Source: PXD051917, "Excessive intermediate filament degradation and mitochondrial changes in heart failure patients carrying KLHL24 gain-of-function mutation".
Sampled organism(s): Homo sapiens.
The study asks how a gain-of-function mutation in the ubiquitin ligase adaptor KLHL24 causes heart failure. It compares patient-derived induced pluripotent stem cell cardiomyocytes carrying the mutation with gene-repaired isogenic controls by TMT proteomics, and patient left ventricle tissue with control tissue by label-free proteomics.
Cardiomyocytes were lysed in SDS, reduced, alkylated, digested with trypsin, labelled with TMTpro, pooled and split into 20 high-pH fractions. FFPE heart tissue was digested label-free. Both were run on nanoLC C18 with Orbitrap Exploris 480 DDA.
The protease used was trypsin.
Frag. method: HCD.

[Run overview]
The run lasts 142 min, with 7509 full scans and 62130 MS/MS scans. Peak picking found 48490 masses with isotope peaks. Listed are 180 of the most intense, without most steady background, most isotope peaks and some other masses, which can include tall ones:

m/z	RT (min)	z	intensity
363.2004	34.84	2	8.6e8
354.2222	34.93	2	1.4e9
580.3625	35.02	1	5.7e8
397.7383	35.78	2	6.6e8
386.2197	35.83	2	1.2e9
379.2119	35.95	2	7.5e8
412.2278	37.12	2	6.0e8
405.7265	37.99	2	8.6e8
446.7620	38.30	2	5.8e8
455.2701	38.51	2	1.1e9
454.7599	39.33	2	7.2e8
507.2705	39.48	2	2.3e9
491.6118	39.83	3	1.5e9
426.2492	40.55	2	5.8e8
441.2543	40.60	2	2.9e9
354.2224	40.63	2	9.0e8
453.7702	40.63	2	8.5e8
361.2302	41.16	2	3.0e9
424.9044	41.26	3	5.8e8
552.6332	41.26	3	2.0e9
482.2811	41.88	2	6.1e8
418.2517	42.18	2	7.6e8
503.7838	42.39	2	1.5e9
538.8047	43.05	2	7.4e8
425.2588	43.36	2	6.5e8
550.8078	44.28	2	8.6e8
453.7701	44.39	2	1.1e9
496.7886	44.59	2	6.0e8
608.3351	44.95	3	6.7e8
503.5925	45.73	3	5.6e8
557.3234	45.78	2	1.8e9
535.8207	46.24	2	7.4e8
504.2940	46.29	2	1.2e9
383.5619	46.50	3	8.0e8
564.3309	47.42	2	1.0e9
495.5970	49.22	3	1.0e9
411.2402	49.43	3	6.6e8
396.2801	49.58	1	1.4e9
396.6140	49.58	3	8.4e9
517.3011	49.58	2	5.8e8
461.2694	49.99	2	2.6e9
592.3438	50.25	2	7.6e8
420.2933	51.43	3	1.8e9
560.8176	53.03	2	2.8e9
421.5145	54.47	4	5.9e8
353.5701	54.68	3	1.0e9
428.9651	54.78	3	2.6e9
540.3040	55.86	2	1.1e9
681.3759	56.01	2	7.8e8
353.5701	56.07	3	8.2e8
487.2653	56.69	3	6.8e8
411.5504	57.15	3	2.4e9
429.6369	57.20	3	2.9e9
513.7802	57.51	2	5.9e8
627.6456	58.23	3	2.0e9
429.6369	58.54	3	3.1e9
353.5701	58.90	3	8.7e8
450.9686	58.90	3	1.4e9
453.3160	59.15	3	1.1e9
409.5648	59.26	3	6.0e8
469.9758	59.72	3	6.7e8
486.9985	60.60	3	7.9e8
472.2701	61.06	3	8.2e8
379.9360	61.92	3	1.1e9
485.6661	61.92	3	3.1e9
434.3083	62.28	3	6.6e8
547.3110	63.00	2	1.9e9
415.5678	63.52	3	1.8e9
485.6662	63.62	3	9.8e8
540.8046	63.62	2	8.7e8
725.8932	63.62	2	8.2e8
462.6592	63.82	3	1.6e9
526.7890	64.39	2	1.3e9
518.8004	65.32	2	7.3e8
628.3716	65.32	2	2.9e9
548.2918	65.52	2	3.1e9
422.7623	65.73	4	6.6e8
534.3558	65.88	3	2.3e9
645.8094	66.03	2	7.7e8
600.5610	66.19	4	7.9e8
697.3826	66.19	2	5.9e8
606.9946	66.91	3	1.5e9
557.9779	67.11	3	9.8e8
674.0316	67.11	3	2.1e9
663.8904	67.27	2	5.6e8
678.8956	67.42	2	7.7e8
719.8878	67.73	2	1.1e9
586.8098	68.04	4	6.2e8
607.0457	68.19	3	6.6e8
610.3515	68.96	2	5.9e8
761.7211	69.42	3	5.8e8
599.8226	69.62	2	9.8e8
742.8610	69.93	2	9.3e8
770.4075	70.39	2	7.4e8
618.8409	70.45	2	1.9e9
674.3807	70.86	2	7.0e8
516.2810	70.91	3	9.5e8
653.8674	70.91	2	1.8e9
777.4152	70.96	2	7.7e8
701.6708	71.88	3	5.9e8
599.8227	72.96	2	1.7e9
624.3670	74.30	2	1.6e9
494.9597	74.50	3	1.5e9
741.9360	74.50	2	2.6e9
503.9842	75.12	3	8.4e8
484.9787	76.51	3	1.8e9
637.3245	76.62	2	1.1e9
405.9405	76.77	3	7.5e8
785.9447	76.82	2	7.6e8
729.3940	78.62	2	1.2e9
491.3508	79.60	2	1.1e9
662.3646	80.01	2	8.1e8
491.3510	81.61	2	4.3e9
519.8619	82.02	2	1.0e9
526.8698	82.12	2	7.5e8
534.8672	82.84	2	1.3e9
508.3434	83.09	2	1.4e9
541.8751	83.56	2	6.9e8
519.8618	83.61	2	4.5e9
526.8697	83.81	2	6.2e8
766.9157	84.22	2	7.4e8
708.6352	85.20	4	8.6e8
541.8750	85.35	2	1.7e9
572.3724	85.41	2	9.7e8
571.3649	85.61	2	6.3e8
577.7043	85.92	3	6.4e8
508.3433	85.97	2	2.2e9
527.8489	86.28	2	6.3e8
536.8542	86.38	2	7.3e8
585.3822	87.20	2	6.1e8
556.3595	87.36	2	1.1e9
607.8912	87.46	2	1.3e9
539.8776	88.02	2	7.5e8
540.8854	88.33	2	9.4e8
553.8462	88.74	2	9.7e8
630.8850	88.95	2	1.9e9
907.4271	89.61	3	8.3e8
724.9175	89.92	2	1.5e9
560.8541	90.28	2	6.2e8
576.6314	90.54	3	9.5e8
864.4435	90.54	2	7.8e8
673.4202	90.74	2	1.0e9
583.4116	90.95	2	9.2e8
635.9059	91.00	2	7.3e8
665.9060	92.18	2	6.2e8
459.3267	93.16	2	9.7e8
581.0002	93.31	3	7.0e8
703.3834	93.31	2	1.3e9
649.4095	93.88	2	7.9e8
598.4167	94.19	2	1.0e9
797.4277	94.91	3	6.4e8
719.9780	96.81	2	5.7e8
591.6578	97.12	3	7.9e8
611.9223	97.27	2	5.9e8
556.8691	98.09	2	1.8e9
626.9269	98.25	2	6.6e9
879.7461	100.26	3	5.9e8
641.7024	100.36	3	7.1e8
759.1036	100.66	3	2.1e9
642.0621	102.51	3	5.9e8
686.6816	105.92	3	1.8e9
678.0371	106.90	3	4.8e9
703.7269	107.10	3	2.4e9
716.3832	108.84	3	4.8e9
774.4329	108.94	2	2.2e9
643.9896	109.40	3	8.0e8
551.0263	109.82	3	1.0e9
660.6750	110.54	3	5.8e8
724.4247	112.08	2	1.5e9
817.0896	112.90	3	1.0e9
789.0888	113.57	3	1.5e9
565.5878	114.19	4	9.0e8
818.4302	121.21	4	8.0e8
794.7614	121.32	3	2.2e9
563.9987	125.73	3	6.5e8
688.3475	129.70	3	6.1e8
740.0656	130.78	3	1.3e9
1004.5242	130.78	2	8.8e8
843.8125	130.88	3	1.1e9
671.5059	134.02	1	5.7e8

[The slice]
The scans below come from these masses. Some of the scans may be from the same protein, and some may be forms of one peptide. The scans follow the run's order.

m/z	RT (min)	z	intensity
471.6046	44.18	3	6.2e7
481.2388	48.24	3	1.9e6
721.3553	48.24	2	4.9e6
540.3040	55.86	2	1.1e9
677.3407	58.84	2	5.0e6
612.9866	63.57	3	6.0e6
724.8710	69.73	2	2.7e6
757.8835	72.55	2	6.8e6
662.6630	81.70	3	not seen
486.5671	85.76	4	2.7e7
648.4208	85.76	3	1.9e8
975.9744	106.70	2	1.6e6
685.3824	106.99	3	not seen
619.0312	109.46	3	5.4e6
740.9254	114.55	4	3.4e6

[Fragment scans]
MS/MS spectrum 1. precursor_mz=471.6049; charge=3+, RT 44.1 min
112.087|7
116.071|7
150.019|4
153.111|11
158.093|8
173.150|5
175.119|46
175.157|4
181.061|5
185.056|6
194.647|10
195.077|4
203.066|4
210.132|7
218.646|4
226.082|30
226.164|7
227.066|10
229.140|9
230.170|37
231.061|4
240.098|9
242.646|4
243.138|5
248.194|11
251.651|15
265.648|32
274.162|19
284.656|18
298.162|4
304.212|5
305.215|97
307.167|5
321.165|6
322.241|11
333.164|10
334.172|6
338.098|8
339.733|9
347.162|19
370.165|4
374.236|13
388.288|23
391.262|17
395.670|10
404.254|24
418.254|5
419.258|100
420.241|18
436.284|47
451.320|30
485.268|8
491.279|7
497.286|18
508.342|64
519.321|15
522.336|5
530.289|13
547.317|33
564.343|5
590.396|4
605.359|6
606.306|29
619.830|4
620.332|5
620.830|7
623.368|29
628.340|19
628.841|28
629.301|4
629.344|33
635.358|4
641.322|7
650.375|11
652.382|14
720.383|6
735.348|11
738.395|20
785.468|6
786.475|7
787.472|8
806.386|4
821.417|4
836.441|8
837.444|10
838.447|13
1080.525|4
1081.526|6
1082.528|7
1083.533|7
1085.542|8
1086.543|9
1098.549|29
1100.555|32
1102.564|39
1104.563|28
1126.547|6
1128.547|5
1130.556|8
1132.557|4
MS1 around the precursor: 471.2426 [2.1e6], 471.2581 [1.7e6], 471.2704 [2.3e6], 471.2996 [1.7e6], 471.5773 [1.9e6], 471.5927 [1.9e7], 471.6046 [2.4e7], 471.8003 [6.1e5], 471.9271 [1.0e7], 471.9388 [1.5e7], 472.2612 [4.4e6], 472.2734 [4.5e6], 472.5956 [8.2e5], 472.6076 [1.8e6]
What each peak is: 175.119 [y(1)+ +R], 304.212 [y(2)++ +K[TMTpro]], 339.733 [y(3)++ +A], 404.254 [y(4)++ +E], 497.286 [y(6)++ +AD], 420.241 [b(1)+ +[TMTpro]-D], 491.279 [b(2)+ +A], 606.306 [b(3)+ +D], 735.348 [b(4)+ +E], 806.386 [b(5)+ +A], 158.093 [y(1)-NH3+], 590.396 [y(2)-NH3+], 112.087 [immonium R-NH3], 305.215 [cleaved tag]
Putative IDs:
1) [TMTpro]-DADEAK[TMTpro]R: 90%
Source protein: Aspartate aminotransferase, mitochondrial (GOT2, P00505)

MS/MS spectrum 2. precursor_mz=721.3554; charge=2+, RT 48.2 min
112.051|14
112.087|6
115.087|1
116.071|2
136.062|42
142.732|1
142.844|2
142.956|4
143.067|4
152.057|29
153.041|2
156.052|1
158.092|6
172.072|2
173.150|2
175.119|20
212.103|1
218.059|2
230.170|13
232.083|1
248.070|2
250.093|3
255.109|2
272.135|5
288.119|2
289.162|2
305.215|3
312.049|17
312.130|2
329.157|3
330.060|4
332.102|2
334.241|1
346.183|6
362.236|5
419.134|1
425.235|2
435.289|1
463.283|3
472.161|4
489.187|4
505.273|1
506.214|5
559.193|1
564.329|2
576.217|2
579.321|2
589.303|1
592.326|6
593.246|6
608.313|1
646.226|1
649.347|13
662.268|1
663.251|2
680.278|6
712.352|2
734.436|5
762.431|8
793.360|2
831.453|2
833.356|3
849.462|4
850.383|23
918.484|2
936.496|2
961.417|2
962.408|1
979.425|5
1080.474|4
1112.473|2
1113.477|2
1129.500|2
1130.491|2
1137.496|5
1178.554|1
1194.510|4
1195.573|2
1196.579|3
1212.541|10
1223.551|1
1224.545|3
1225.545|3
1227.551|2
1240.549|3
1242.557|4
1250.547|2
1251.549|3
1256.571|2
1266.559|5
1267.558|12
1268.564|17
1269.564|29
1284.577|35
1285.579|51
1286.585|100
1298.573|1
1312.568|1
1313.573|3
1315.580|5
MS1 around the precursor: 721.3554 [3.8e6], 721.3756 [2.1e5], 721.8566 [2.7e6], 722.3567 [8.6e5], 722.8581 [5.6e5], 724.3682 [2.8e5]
What each peak is: 175.119 [y(1)+ +R], 289.162 [y(2)+ +N], 346.183 [y(3)+ +G], 506.214 [y(4)+ +C[Carbamidomethyl]], 593.246 [y(5)+ +S], 680.278 [y(6)+ +S], 793.360 [y(7)+ +L], 850.383 [y(8)+ +G], 979.425 [y(9)+ +E], 1080.474 [y(10)+ +T], 362.236 [b(1)+ +[TMTpro]-G], 463.283 [b(2)+ +T], 592.326 [b(3)+ +E], 649.347 [b(4)+ +G], 762.431 [b(5)+ +L], 849.462 [b(6)+ +S], 936.496 [b(7)+ +S], 158.092 [y(1)-NH3+], 272.135 [y(2)-NH3+], 329.157 [y(3)-NH3+], 489.187 [y(4)-NH3+], 576.217 [y(5)-NH3+], 288.119 [y(5)-H2O++], 662.268 [y(6)-H2O+], 663.251 [y(6)-NH3+], 833.356 [y(8)-NH3+], 961.417 [y(9)-H2O+], 962.408 [y(9)-NH3+], 831.453 [b(6)-H2O+], 918.484 [b(7)-H2O+], 334.241 [a(1)+], 435.289 [a(2)+], 564.329 [a(3)+], 734.436 [a(5)+], 712.352 [p-H2O++], 332.102 [int C[Carbamidomethyl]GN], 419.134 [int SC[Carbamidomethyl]GN], 112.087 [immonium R-NH3], 305.215 [cleaved tag]
Putative IDs:
1) [TMTpro]-GTEGLSSC[Carbamidomethyl]GNR: 99%
Source protein: A-kinase anchor protein 13 (AKAP13, Q12802)

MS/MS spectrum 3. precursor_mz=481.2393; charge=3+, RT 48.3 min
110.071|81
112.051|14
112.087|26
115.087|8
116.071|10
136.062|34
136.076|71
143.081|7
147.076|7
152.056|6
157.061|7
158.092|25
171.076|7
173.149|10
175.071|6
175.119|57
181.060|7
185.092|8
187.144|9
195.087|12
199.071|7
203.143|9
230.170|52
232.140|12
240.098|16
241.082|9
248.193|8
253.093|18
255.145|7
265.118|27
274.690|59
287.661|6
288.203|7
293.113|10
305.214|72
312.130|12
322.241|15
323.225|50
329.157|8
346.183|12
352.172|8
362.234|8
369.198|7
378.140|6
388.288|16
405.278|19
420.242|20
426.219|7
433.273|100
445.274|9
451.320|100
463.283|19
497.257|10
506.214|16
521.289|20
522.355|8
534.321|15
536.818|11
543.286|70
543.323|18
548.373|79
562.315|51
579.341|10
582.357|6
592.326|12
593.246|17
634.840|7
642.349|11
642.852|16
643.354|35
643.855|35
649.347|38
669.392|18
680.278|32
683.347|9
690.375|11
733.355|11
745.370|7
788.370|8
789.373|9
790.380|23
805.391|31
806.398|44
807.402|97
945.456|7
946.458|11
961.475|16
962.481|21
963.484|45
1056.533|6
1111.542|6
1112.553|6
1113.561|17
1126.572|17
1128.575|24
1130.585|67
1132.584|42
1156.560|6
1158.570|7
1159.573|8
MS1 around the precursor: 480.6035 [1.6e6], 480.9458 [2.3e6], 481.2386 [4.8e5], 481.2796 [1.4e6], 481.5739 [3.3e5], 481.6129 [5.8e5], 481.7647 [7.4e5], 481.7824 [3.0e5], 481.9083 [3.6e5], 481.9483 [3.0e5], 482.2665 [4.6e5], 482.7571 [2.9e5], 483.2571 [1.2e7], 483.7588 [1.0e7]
Same neutral mass as scan 2, in a different charge state and at about the same time. The peaks in common include that scan's b(2)+, b(3)+, b(4)+, y(1)+, y(3)+, y(4)+, y(5)+ and y(6)+.
What each peak is: 175.119 [y(1)+ +R], 346.183 [y(3)+ +GN], 506.214 [y(4)+ +C[Carbamidomethyl]], 593.246 [y(5)+ +S], 680.278 [y(6)+ +S], 362.234 [b(1)+ +[TMTpro]-G], 463.283 [b(2)+ +T], 592.326 [b(3)+ +E], 649.347 [b(4)+ +G], 158.092 [y(1)-NH3+], 329.157 [y(3)-NH3+], 445.274 [b(2)-H2O+], 112.087 [immonium R-NH3], 305.214 [cleaved tag]
Putative IDs:
1) [TMTpro]-GTEGLSSC[Carbamidomethyl]GNR: 90%
Source protein: A-kinase anchor protein 13 (AKAP13, Q12802)

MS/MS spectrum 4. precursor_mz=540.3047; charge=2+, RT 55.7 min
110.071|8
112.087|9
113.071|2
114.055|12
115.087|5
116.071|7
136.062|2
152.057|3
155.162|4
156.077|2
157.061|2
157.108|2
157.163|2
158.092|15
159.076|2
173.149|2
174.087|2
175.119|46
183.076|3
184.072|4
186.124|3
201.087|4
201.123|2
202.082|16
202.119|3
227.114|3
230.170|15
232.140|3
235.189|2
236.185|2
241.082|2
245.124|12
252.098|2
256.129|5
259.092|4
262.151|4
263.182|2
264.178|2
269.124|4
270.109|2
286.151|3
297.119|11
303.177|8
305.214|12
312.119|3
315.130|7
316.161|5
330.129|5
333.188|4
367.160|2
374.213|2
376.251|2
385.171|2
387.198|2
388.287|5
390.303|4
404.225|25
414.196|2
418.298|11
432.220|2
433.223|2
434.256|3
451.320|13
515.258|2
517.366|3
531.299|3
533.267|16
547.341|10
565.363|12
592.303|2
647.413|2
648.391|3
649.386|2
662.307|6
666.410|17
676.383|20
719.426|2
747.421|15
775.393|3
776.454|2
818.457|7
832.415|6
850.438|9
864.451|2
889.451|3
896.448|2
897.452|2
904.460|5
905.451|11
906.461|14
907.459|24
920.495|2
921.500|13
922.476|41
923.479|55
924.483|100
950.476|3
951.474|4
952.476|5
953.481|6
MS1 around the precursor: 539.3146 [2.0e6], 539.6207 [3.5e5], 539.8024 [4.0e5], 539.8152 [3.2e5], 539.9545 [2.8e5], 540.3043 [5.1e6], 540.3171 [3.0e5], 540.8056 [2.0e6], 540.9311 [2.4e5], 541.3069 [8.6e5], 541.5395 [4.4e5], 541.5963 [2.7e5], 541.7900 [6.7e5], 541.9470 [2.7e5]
What each peak is: 175.119 [y(1)+ +R], 262.151 [y(2)+ +S], 333.188 [y(3)+ +A], 404.225 [y(4)+ +A], 533.267 [y(5)+ +E], 662.307 [y(6)+ +E], 418.298 [b(1)+ +[TMTpro]-I], 547.341 [b(2)+ +E], 676.383 [b(3)+ +E], 747.421 [b(4)+ +A], 818.457 [b(5)+ +A], 157.108 [y(1)-H2O+], 158.092 [y(1)-NH3+], 245.124 [y(2)-NH3+], 316.161 [y(3)-NH3+], 387.198 [y(4)-NH3+], 515.258 [y(5)-H2O+], 390.303 [a(1)+], 648.391 [a(3)+], 719.426 [a(4)+], 531.299 [p-H2O++], 312.119 [int EEA-H2O], 330.129 [int EEA], 112.087 [immonium R-NH3], 305.214 [cleaved tag]
Putative IDs:
1) [TMTpro]-IEEAASR: 55%
2) [TMTpro]-LEEAASR: 40%
The sequence fits with Ile and with Leu.
Source protein: A-kinase anchor protein 13 (AKAP13, Q12802) (or a close relative)

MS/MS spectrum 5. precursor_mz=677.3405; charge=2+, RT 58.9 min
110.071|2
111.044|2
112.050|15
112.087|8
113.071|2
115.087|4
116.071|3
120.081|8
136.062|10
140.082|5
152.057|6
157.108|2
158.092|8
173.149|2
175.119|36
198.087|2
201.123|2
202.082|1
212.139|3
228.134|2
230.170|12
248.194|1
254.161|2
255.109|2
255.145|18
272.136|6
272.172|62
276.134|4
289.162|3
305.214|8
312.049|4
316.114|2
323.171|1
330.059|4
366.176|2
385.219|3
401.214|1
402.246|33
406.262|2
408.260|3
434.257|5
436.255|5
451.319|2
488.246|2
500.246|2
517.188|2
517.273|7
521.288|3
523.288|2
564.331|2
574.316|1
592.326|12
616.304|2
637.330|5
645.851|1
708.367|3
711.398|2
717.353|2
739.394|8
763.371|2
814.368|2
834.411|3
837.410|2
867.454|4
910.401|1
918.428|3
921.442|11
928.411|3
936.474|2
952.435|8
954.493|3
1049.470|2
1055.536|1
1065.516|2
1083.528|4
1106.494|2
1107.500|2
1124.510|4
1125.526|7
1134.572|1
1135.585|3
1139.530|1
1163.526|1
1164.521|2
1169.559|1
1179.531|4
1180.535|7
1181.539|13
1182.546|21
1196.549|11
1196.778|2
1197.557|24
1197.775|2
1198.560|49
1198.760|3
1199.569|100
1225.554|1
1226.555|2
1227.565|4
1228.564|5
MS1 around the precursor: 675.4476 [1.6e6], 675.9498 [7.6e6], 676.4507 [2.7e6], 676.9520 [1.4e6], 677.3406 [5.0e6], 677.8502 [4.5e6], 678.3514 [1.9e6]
What each peak is: 175.119 [y(1)+ +R], 289.162 [y(2)+ +N], 402.246 [y(3)+ +L], 517.273 [y(4)+ +D], 717.353 [y(6)+ +AE], 918.428 [y(8)+ +SN], 436.255 [b(1)+ +[TMTpro]-M], 523.288 [b(2)+ +S], 637.330 [b(3)+ +N], 708.367 [b(4)+ +A], 837.410 [b(5)+ +E], 952.435 [b(6)+ +D], 1065.516 [b(7)+ +L], 157.108 [y(1)-H2O+], 158.092 [y(1)-NH3+], 272.136 [y(2)-NH3+], 385.219 [y(3)-NH3+], 500.246 [y(4)-NH3+], 814.368 [y(7)-NH3+], 408.260 [a(1)+], 112.087 [immonium R-NH3], 305.214 [cleaved tag]
Putative IDs:
1) [TMTpro]-MSNAEDLNR: 99%
Source protein: MAU2 chromatid cohesion factor homolog (MAU2, Q9Y6X3)

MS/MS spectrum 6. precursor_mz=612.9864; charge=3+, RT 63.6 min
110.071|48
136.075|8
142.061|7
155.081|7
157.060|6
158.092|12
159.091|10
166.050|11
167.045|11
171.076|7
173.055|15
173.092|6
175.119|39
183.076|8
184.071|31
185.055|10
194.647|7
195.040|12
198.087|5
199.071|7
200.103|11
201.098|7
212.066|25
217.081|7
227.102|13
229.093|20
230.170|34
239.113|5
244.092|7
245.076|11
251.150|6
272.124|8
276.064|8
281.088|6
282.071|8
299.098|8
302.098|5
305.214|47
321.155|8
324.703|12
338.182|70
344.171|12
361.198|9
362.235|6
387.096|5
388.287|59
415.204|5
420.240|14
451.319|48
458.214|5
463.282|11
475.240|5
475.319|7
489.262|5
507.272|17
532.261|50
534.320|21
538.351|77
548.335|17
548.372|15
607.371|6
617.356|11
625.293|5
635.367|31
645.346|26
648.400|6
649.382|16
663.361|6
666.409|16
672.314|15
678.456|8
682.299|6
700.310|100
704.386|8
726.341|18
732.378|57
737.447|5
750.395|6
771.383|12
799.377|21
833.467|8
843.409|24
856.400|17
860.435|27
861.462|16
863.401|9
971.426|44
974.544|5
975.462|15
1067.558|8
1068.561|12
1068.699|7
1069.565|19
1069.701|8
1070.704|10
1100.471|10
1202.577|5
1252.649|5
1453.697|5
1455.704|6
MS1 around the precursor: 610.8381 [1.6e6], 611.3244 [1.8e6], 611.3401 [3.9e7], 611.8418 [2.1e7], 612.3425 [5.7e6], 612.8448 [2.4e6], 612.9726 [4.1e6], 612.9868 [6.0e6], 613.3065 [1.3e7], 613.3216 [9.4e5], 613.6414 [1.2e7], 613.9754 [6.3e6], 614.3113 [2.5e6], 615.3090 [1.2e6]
What each peak is: 175.119 [y(1)+ +R], 338.182 [y(2)+ +Y], 625.293 [y(5)+ +ATD], 726.341 [y(6)+ +T], 863.401 [y(7)+ +H], 1202.577 [y(10)+ +PEL], 362.235 [b(1)+ +[TMTpro]-G], 463.282 [b(2)+ +T], 534.320 [b(3)+ +A], 635.367 [b(4)+ +T], 861.462 [b(6)+ +PE], 974.544 [b(7)+ +L], 158.092 [y(1)-NH3+], 321.155 [y(2)-NH3+], 617.356 [b(4)-H2O+], 607.371 [a(4)+], 833.467 [a(6)+], 110.071 [immonium H], 136.075 [immonium Y], 305.214 [cleaved tag]
Putative IDs:
1) [TMTpro]-GTATPELHTATDYR: 99%
Source protein: A-kinase anchor protein 13 (AKAP13, Q12802)

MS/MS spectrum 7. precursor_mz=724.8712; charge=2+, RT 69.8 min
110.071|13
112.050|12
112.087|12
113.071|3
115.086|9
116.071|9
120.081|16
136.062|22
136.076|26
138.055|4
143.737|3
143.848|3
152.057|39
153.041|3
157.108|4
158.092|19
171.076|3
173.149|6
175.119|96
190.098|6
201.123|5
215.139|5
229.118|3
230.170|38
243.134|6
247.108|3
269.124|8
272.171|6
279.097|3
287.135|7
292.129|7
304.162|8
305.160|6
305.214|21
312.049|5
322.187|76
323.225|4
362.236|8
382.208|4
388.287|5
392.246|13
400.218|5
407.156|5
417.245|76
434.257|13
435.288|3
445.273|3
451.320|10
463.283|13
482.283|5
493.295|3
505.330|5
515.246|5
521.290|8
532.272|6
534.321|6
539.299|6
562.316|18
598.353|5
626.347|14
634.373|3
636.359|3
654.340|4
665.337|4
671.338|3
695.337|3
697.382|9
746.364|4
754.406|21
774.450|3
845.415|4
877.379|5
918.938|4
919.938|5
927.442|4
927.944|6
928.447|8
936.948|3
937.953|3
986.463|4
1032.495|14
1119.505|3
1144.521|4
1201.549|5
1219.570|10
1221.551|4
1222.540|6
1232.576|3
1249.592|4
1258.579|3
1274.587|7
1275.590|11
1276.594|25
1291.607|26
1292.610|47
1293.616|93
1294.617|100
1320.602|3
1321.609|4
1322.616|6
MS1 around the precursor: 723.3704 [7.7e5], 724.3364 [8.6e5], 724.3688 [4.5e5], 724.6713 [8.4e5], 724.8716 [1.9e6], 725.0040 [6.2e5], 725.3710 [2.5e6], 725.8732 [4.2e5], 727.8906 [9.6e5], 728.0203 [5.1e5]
What each peak is: 175.119 [y(1)+ +R], 304.162 [y(2)+ +E], 417.245 [y(3)+ +L], 532.272 [y(4)+ +D], 695.337 [y(5)+ +Y], 986.463 [y(7)+ +YQ], 362.236 [b(1)+ +[TMTpro]-G], 463.283 [b(2)+ +T], 626.347 [b(3)+ +Y], 754.406 [b(4)+ +Q], 1032.495 [b(6)+ +YD], 157.108 [y(1)-H2O+], 158.092 [y(1)-NH3+], 287.135 [y(2)-NH3+], 400.218 [y(3)-NH3+], 515.246 [y(4)-NH3+], 445.273 [b(2)-H2O+], 435.288 [a(2)+], 598.353 [a(3)+], 407.156 [int QYD], 112.087 [immonium R-NH3], 136.076 [immonium Y], 305.214 [cleaved tag]
Putative IDs:
1) [TMTpro]-GTYQYDLER: 99%
Source protein: A-kinase anchor protein 13 (AKAP13, Q12802)

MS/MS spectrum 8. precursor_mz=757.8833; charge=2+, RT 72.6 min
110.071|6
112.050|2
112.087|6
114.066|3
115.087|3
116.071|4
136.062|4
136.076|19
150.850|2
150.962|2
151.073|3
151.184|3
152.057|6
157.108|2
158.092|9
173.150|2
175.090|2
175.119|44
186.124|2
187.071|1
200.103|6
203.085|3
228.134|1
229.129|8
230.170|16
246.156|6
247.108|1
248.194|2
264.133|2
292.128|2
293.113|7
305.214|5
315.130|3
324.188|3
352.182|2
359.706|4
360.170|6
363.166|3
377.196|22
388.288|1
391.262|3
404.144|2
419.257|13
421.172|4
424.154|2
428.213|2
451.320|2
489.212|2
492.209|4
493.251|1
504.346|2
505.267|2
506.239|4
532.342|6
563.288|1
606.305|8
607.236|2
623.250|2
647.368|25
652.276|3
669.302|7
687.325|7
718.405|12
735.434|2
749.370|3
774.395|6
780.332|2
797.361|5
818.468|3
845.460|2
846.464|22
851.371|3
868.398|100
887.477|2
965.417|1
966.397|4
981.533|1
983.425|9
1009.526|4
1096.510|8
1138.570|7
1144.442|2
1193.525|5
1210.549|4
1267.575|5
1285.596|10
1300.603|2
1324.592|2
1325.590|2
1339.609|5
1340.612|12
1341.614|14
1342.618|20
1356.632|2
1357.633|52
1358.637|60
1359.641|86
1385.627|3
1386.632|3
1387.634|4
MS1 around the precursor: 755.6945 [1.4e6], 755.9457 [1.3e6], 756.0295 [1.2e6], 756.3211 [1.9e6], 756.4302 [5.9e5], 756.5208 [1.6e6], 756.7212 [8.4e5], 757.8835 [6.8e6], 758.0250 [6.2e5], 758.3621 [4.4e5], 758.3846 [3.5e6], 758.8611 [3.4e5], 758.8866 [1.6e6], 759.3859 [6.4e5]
What each peak is: 175.119 [y(1)+ +R], 246.156 [y(2)+ +A], 377.196 [y(3)+ +M], 506.239 [y(4)+ +E], 669.302 [y(5)+ +Y], 797.361 [y(6)+ +Q], 868.398 [y(7)+ +A], 983.425 [y(8)+ +D], 1096.510 [y(9)+ +L], 419.257 [b(1)+ +[TMTpro]-N], 532.342 [b(2)+ +L], 647.368 [b(3)+ +D], 718.405 [b(4)+ +A], 846.464 [b(5)+ +Q], 1009.526 [b(6)+ +Y], 1138.570 [b(7)+ +E], 157.108 [y(1)-H2O+], 158.092 [y(1)-NH3+], 229.129 [y(2)-NH3+], 360.170 [y(3)-NH3+], 489.212 [y(4)-NH3+], 652.276 [y(5)-NH3+], 780.332 [y(6)-NH3+], 851.371 [y(7)-NH3+], 965.417 [y(8)-H2O+], 966.397 [y(8)-NH3+], 391.262 [a(1)+], 504.346 [a(2)+], 818.468 [a(5)+], 981.533 [a(6)+], 749.370 [p-NH3++], 175.090 [int MA-CO], 187.071 [int DA], 200.103 [int AQ], 203.085 [int MA], 264.133 [int QY-CO], 292.128 [int QY], 293.113 [int YE], 315.130 [int DAQ], 363.166 [int AQY], 421.172 [int QYE], 424.154 [int YEM], 428.213 [int LDAQ], 492.209 [int AQYE], 112.087 [immonium R-NH3], 136.076 [immonium Y], 305.214 [cleaved tag]
Putative IDs:
1) [TMTpro]-NLDAQYEMAR: 99%
Source protein: Arginine/serine-rich coiled-coil protein 2 (RSRC2, Q7L4I2)

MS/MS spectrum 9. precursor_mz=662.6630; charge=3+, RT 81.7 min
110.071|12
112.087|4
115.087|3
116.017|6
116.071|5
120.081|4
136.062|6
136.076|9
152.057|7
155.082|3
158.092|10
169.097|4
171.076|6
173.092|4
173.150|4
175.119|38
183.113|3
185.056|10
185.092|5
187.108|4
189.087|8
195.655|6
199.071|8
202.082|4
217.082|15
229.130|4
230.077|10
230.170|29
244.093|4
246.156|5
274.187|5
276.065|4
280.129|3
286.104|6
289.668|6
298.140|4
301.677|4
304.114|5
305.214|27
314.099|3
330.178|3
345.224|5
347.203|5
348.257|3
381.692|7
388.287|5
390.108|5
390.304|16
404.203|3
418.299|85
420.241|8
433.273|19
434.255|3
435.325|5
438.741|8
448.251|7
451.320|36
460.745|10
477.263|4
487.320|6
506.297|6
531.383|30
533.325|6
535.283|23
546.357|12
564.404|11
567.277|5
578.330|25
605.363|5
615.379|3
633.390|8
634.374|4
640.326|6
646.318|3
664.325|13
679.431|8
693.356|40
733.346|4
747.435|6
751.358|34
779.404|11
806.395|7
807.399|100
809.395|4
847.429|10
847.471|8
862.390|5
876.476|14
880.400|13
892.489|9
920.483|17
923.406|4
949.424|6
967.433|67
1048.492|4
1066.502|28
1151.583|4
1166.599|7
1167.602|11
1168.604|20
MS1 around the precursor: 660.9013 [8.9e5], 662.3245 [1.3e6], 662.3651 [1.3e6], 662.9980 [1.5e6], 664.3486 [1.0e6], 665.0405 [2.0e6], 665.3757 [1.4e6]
What each peak is: 175.119 [y(1)+ +R], 246.156 [y(2)+ +A], 347.203 [y(3)+ +T], 448.251 [y(4)+ +T], 535.283 [y(5)+ +S], 664.325 [y(6)+ +E], 751.358 [y(7)+ +S], 880.400 [y(8)+ +E], 967.433 [y(9)+ +S], 1066.502 [y(10)+ +V], 418.299 [b(1)+ +[TMTpro]-L], 578.330 [b(2)+ +C[Carbamidomethyl]], 693.356 [b(3)+ +D], 807.399 [b(4)+ +N], 920.483 [b(5)+ +I], 158.092 [y(1)-NH3+], 229.130 [y(2)-NH3+], 330.178 [y(3)-NH3+], 646.318 [y(6)-H2O+], 733.346 [y(7)-H2O+], 862.390 [y(8)-H2O+], 949.424 [y(9)-H2O+], 1048.492 [y(10)-H2O+], 390.304 [a(1)+], 779.404 [a(4)+], 892.489 [a(5)+], 155.082 [int TA-H2O], 169.097 [int VS-H2O], 171.076 [int ST-H2O], 173.092 [int TA], 187.108 [int VS], 189.087 [int ST], 199.071 [int SE-H2O], 202.082 [int DN-CO], 217.082 [int SE], 230.077 [int DN], 276.065 [int C[Carbamidomethyl]D], 286.104 [int SES-H2O], 304.114 [int SES], 390.108 [int C[Carbamidomethyl]DN], 112.087 [immonium R-NH3], 305.214 [cleaved tag]
Putative IDs:
1) [TMTpro]-LC[Carbamidomethyl]DNIVSESESTTAR: 99%
Source protein: A-kinase anchor protein 13 (AKAP13, Q12802)

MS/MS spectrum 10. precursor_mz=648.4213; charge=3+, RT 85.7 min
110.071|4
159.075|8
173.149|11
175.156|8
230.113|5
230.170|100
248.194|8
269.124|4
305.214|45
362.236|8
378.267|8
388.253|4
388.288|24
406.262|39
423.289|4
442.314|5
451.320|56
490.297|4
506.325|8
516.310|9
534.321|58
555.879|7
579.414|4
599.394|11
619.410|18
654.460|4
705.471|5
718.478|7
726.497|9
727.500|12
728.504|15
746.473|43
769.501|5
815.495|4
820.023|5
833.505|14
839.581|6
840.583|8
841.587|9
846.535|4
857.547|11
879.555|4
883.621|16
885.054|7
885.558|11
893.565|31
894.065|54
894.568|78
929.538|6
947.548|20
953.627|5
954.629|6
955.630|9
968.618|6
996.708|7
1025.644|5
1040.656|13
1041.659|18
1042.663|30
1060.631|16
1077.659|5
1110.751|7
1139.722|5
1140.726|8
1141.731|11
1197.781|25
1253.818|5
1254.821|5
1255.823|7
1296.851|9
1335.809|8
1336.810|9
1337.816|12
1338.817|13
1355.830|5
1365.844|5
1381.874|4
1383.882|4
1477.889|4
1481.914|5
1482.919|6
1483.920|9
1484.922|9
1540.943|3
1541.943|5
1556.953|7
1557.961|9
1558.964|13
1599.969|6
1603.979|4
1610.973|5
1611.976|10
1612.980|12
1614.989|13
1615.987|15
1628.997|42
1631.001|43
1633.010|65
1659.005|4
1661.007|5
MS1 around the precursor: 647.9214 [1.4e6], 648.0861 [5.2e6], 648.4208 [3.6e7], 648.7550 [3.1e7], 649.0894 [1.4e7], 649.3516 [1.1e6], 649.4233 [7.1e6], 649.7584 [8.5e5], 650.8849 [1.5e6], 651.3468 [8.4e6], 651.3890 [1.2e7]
What each peak is: 451.320 [y(1)+ +K[TMTpro]], 883.621 [y(2)+ +K[TMTpro]], 442.314 [y(2)++], 996.708 [y(3)+ +L], 1110.751 [y(4)+ +N], 555.879 [y(4)++], 1197.781 [y(5)+ +S], 599.394 [y(5)++], 1296.851 [y(6)+ +V], 705.471 [y(7)++ +L], 769.501 [y(8)++ +Q], 406.262 [b(1)+ +[TMTpro]-T], 534.321 [b(2)+ +Q], 746.473 [b(4)+ +LV], 833.505 [b(5)+ +S], 947.548 [b(6)+ +N], 1060.631 [b(7)+ +L], 516.310 [b(2)-H2O+], 815.495 [b(5)-H2O+], 929.538 [b(6)-H2O+], 378.267 [a(1)+], 506.325 [a(2)+], 619.410 [a(3)+], 718.478 [a(4)+], 305.214 [cleaved tag]
Putative IDs:
1) [TMTpro]-TQLVSNLK[TMTpro]K[TMTpro]: 99%
Source protein: Aspartate aminotransferase, mitochondrial (GOT2, P00505)

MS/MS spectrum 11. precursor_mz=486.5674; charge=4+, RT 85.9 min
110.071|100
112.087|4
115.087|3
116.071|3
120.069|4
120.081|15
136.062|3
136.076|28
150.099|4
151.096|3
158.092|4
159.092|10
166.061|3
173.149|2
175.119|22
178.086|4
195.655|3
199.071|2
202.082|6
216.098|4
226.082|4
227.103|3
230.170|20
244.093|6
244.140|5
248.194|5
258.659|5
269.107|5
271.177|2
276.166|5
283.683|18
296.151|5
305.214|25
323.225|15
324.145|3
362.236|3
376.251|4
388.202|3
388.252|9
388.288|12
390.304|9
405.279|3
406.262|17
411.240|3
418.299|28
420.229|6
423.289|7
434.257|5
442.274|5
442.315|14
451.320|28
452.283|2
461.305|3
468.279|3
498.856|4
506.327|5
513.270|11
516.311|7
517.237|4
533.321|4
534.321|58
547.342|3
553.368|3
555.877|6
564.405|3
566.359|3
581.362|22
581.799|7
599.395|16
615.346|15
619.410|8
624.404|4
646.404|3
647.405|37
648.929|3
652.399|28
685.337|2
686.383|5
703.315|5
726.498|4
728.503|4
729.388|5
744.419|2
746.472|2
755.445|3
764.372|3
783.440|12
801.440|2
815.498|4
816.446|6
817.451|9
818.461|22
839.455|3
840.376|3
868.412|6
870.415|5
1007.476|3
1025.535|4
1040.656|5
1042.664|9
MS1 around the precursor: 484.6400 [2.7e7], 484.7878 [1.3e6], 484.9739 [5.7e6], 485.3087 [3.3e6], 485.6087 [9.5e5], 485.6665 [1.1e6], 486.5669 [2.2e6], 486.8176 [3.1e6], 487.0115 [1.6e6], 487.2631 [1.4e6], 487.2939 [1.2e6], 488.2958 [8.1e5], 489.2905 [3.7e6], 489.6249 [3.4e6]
Same neutral mass as scan 10, at another charge and at about the same time. Recurring here: that scan's b(1)+, b(2)+, b(4)+, y(1)+, y(2)++, y(4)++ and y(5)++.
What each peak is: 451.320 [y(1)+ +K[TMTpro]], 442.315 [y(2)++ +K[TMTpro]], 498.856 [y(3)++ +L], 555.877 [y(4)++ +N], 599.395 [y(5)++ +S], 648.929 [y(6)++ +V], 406.262 [b(1)+ +[TMTpro]-T], 534.321 [b(2)+ +Q], 647.405 [b(3)+ +L], 746.472 [b(4)+ +V], 516.311 [b(2)-H2O+], 815.498 [b(5)-H2O+], 506.327 [a(2)+], 619.410 [a(3)+], 305.214 [cleaved tag]
Putative IDs:
1) [TMTpro]-TQLVSNLK[TMTpro]K[TMTpro]: 99%
Source protein: Aspartate aminotransferase, mitochondrial (GOT2, P00505)

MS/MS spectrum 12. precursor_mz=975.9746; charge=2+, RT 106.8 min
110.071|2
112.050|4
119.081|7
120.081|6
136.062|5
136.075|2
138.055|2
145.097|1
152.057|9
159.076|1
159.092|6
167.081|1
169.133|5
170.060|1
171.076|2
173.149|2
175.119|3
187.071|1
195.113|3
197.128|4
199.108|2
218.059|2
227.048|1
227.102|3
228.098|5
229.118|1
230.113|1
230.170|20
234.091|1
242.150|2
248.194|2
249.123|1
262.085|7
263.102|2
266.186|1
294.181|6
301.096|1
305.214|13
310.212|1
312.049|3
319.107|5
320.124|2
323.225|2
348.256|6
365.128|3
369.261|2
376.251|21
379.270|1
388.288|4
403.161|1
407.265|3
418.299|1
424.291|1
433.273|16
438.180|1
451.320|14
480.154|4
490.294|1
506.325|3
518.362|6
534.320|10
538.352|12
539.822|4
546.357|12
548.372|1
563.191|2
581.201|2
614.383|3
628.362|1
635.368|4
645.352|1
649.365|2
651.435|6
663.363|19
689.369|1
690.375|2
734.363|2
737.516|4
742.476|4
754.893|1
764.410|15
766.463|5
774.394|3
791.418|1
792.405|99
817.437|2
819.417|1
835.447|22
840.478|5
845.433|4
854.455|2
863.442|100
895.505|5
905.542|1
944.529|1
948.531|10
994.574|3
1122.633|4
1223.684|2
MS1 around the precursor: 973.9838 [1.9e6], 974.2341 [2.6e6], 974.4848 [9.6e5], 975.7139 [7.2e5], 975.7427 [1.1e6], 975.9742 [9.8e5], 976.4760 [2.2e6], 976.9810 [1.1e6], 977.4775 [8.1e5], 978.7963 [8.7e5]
What each peak is: 451.320 [y(1)+ +K[TMTpro]], 538.352 [y(2)+ +S], 651.435 [y(3)+ +I], 766.463 [y(4)+ +D], 895.505 [y(5)+ +E], 994.574 [y(6)+ +V], 1122.633 [y(8)+ +GA], 1223.684 [y(9)+ +T], 845.433 [y(13)++], 262.085 [b(2)+ +TC[Carbamidomethyl]], 319.107 [b(3)+ +G], 581.201 [b(5)+ +FD], 301.096 [b(3)-H2O+], 563.191 [b(5)-H2O+], 234.091 [a(2)+], 120.081 [immonium F], 305.214 [cleaved tag]
Putative IDs:
1) TC[Carbamidomethyl]GFDFTGAVEDISK[TMTpro]: 90%
Source protein: Aspartate aminotransferase, mitochondrial (GOT2, P00505)

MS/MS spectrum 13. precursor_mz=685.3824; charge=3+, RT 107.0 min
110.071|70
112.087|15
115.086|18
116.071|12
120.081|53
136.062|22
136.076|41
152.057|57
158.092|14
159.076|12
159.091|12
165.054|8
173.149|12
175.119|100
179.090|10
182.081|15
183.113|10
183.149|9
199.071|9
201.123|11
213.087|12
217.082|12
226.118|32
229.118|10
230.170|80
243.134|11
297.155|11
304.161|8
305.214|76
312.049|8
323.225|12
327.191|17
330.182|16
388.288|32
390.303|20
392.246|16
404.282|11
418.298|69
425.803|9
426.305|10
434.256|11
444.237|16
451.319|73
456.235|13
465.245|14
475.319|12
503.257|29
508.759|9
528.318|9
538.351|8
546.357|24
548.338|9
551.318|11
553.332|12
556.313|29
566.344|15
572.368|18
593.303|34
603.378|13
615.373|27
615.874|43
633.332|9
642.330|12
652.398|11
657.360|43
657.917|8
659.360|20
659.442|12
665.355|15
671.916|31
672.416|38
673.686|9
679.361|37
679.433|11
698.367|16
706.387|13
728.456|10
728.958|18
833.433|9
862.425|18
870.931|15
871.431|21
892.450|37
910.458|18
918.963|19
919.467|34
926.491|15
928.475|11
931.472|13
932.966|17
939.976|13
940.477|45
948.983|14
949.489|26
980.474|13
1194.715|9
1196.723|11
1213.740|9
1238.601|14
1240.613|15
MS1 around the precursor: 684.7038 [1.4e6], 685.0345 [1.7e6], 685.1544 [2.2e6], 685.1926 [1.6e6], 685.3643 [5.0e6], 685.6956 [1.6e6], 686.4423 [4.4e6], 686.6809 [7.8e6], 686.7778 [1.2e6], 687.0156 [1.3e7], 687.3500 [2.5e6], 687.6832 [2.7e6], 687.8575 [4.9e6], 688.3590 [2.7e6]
What each peak is: no ion series assigned
Putative IDs: unassigned

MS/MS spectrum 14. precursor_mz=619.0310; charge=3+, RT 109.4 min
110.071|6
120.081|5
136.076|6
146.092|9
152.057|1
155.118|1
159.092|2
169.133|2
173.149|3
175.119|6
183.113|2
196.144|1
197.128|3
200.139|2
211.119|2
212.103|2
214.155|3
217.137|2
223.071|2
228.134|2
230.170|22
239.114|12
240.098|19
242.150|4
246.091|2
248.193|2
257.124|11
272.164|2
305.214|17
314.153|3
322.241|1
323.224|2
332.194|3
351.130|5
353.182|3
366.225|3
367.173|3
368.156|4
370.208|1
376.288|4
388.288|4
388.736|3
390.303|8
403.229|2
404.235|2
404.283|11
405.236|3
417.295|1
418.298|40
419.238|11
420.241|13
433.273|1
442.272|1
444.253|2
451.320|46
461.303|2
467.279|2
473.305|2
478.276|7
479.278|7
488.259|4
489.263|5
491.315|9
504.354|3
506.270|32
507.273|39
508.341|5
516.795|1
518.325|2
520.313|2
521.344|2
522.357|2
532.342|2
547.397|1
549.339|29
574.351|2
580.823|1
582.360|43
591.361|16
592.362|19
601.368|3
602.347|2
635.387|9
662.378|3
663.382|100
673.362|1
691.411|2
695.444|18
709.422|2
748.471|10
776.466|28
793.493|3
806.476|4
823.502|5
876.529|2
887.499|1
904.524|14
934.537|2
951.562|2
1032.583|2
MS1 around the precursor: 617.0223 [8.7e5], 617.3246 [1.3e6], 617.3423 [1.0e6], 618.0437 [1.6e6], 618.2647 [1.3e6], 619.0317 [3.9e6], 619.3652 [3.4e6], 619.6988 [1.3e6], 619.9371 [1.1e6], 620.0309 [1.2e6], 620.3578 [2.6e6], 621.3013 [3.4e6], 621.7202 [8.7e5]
What each peak is: 451.320 [y(1)+ +K[TMTpro]], 582.360 [y(2)+ +M], 695.444 [y(3)+ +L], 823.502 [y(4)+ +Q], 951.562 [y(5)+ +Q], 418.298 [b(1)+ +[TMTpro]-L], 549.339 [b(2)+ +M], 663.382 [b(3)+ +N], 776.466 [b(4)+ +I], 904.524 [b(5)+ +Q], 1032.583 [b(6)+ +Q], 806.476 [y(4)-NH3+], 934.537 [y(5)-NH3+], 887.499 [b(5)-NH3+], 390.303 [a(1)+], 521.344 [a(2)+], 635.387 [a(3)+], 748.471 [a(4)+], 876.529 [a(5)+], 200.139 [int NI-CO], 214.155 [int IQ-CO], 228.134 [int NI], 242.150 [int IQ], 246.091 [int MN], 257.124 [int QQ], 370.208 [int IQQ], 305.214 [cleaved tag]
Putative IDs:
1) [TMTpro]-LMNIQQQLMK[TMTpro]: 99%
Source protein: A-kinase anchor protein 13 (AKAP13, Q12802)

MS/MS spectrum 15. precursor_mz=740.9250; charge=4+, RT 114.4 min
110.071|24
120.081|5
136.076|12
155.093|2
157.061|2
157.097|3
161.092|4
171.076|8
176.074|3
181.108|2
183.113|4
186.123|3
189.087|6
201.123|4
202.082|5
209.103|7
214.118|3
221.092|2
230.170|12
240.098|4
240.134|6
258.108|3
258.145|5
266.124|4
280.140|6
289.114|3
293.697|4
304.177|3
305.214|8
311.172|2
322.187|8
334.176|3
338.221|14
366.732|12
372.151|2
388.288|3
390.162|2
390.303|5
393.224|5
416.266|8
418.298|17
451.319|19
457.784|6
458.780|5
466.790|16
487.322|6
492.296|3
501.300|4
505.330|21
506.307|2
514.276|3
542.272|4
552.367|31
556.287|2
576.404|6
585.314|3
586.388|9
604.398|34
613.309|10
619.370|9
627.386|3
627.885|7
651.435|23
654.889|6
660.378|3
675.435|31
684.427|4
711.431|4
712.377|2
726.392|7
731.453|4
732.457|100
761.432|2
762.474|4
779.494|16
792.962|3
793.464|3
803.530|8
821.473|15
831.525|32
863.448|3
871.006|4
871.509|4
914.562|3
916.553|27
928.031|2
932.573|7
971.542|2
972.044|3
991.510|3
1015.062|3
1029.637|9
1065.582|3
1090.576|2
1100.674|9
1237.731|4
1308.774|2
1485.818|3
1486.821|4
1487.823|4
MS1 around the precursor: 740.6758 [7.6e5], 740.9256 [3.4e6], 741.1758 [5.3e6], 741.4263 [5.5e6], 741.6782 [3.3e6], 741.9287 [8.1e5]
What each peak is: 451.319 [y(1)+ +K[TMTpro]], 552.367 [y(2)+ +T], 651.435 [y(3)+ +V], 779.494 [y(4)+ +Q], 916.553 [y(5)+ +H], 458.780 [y(5)++], 1029.637 [y(6)+ +I], 1100.674 [y(7)+ +A], 1237.731 [y(8)+ +H], 619.370 [y(8)++], 1308.774 [y(9)+ +A], 654.889 [y(9)++], 711.431 [y(10)++ +L], 792.962 [y(11)++ +Y], 821.473 [y(12)++ +G], 871.006 [y(13)++ +V], 928.031 [y(14)++ +N], 971.542 [y(15)++ +S], 1015.062 [y(16)++ +S], 1065.582 [y(17)++ +T], 418.298 [b(1)+ +[TMTpro]-I], 505.330 [b(2)+ +S], 604.398 [b(3)+ +V], 675.435 [b(4)+ +A], 732.457 [b(5)+ +G], 831.525 [b(6)+ +V], 932.573 [b(7)+ +T], 762.474 [y(4)-NH3+], 487.322 [b(2)-H2O+], 586.388 [b(3)-H2O+], 914.562 [b(7)-H2O+], 390.303 [a(1)+], 576.404 [a(3)+], 803.530 [a(6)+], 157.097 [int GV], 161.092 [int TS-CO], 171.076 [int TS-H2O], 181.108 [int AH-CO], 183.113 [int VT-H2O], 186.123 [int NV-CO], 189.087 [int TS], 201.123 [int VT], 202.082 [int SN], 209.103 [int AH], 214.118 [int NV], 221.092 [int GY], 240.134 [int SVA-H2O], 258.145 [int SVA], 266.124 [int HQ], 280.140 [int AHA], 289.114 [int SSN], 322.187 [int LAH], 334.176 [int GYL], 390.162 [int TSSN], 393.224 [int LAHA], 110.071 [immonium H], 136.076 [immonium Y], 305.214 [cleaved tag], 793.464 [y(11)++ isotope], 871.509 [y(13)++ isotope], 972.044 [y(15)++ isotope]
Putative IDs:
1) [TMTpro]-ISVAGVTSSNVGYLAHAIHQVTK[TMTpro]: 99%
Source protein: Aspartate aminotransferase, mitochondrial (GOT2, P00505)

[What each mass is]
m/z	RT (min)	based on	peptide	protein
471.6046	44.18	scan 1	[TMTpro]-DADEAK[TMTpro]R	GOT2
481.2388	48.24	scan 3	[TMTpro]-GTEGLSSC[Carbamidomethyl]GNR	AKAP13
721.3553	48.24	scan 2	[TMTpro]-GTEGLSSC[Carbamidomethyl]GNR	AKAP13
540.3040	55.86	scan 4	[TMTpro]-IEEAASR (I or L uncertain)	AKAP13 (or a close relative)
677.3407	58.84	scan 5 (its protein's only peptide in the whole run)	[TMTpro]-MSNAEDLNR	MAU2 (rests on one peptide)
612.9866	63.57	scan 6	[TMTpro]-GTATPELHTATDYR	AKAP13
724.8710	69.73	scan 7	[TMTpro]-GTYQYDLER	AKAP13
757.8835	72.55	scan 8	[TMTpro]-NLDAQYEMAR	RSRC2
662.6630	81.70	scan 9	[TMTpro]-LC[Carbamidomethyl]DNIVSESESTTAR	AKAP13
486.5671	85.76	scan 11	[TMTpro]-TQLVSNLK[TMTpro]K[TMTpro]	GOT2
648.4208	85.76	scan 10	[TMTpro]-TQLVSNLK[TMTpro]K[TMTpro]	GOT2
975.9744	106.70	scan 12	TC[Carbamidomethyl]GFDFTGAVEDISK[TMTpro]	GOT2
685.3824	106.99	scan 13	unlabelled	-
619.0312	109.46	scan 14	[TMTpro]-LMNIQQQLMK[TMTpro]	AKAP13
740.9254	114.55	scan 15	[TMTpro]-ISVAGVTSSNVGYLAHAIHQVTK[TMTpro]	GOT2

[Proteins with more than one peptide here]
- Scans 1, 10, 11, 12 and 15: 4 peptides of Aspartate aminotransferase, mitochondrial (GOT2, P00505). These scans cover residues 186-200, 297-303, 356-364 and 408-430 of its 430 residues.
- Scans 2, 3, 4, 6, 7, 9 and 14: 6 peptides of A-kinase anchor protein 13 (AKAP13, Q12802). These scans cover residues 279-288, 411-421, 682-696, 812-825, 1248-1254 and 2645-2653 of its 2813 residues. 1 of the peptides could also come from a close relative.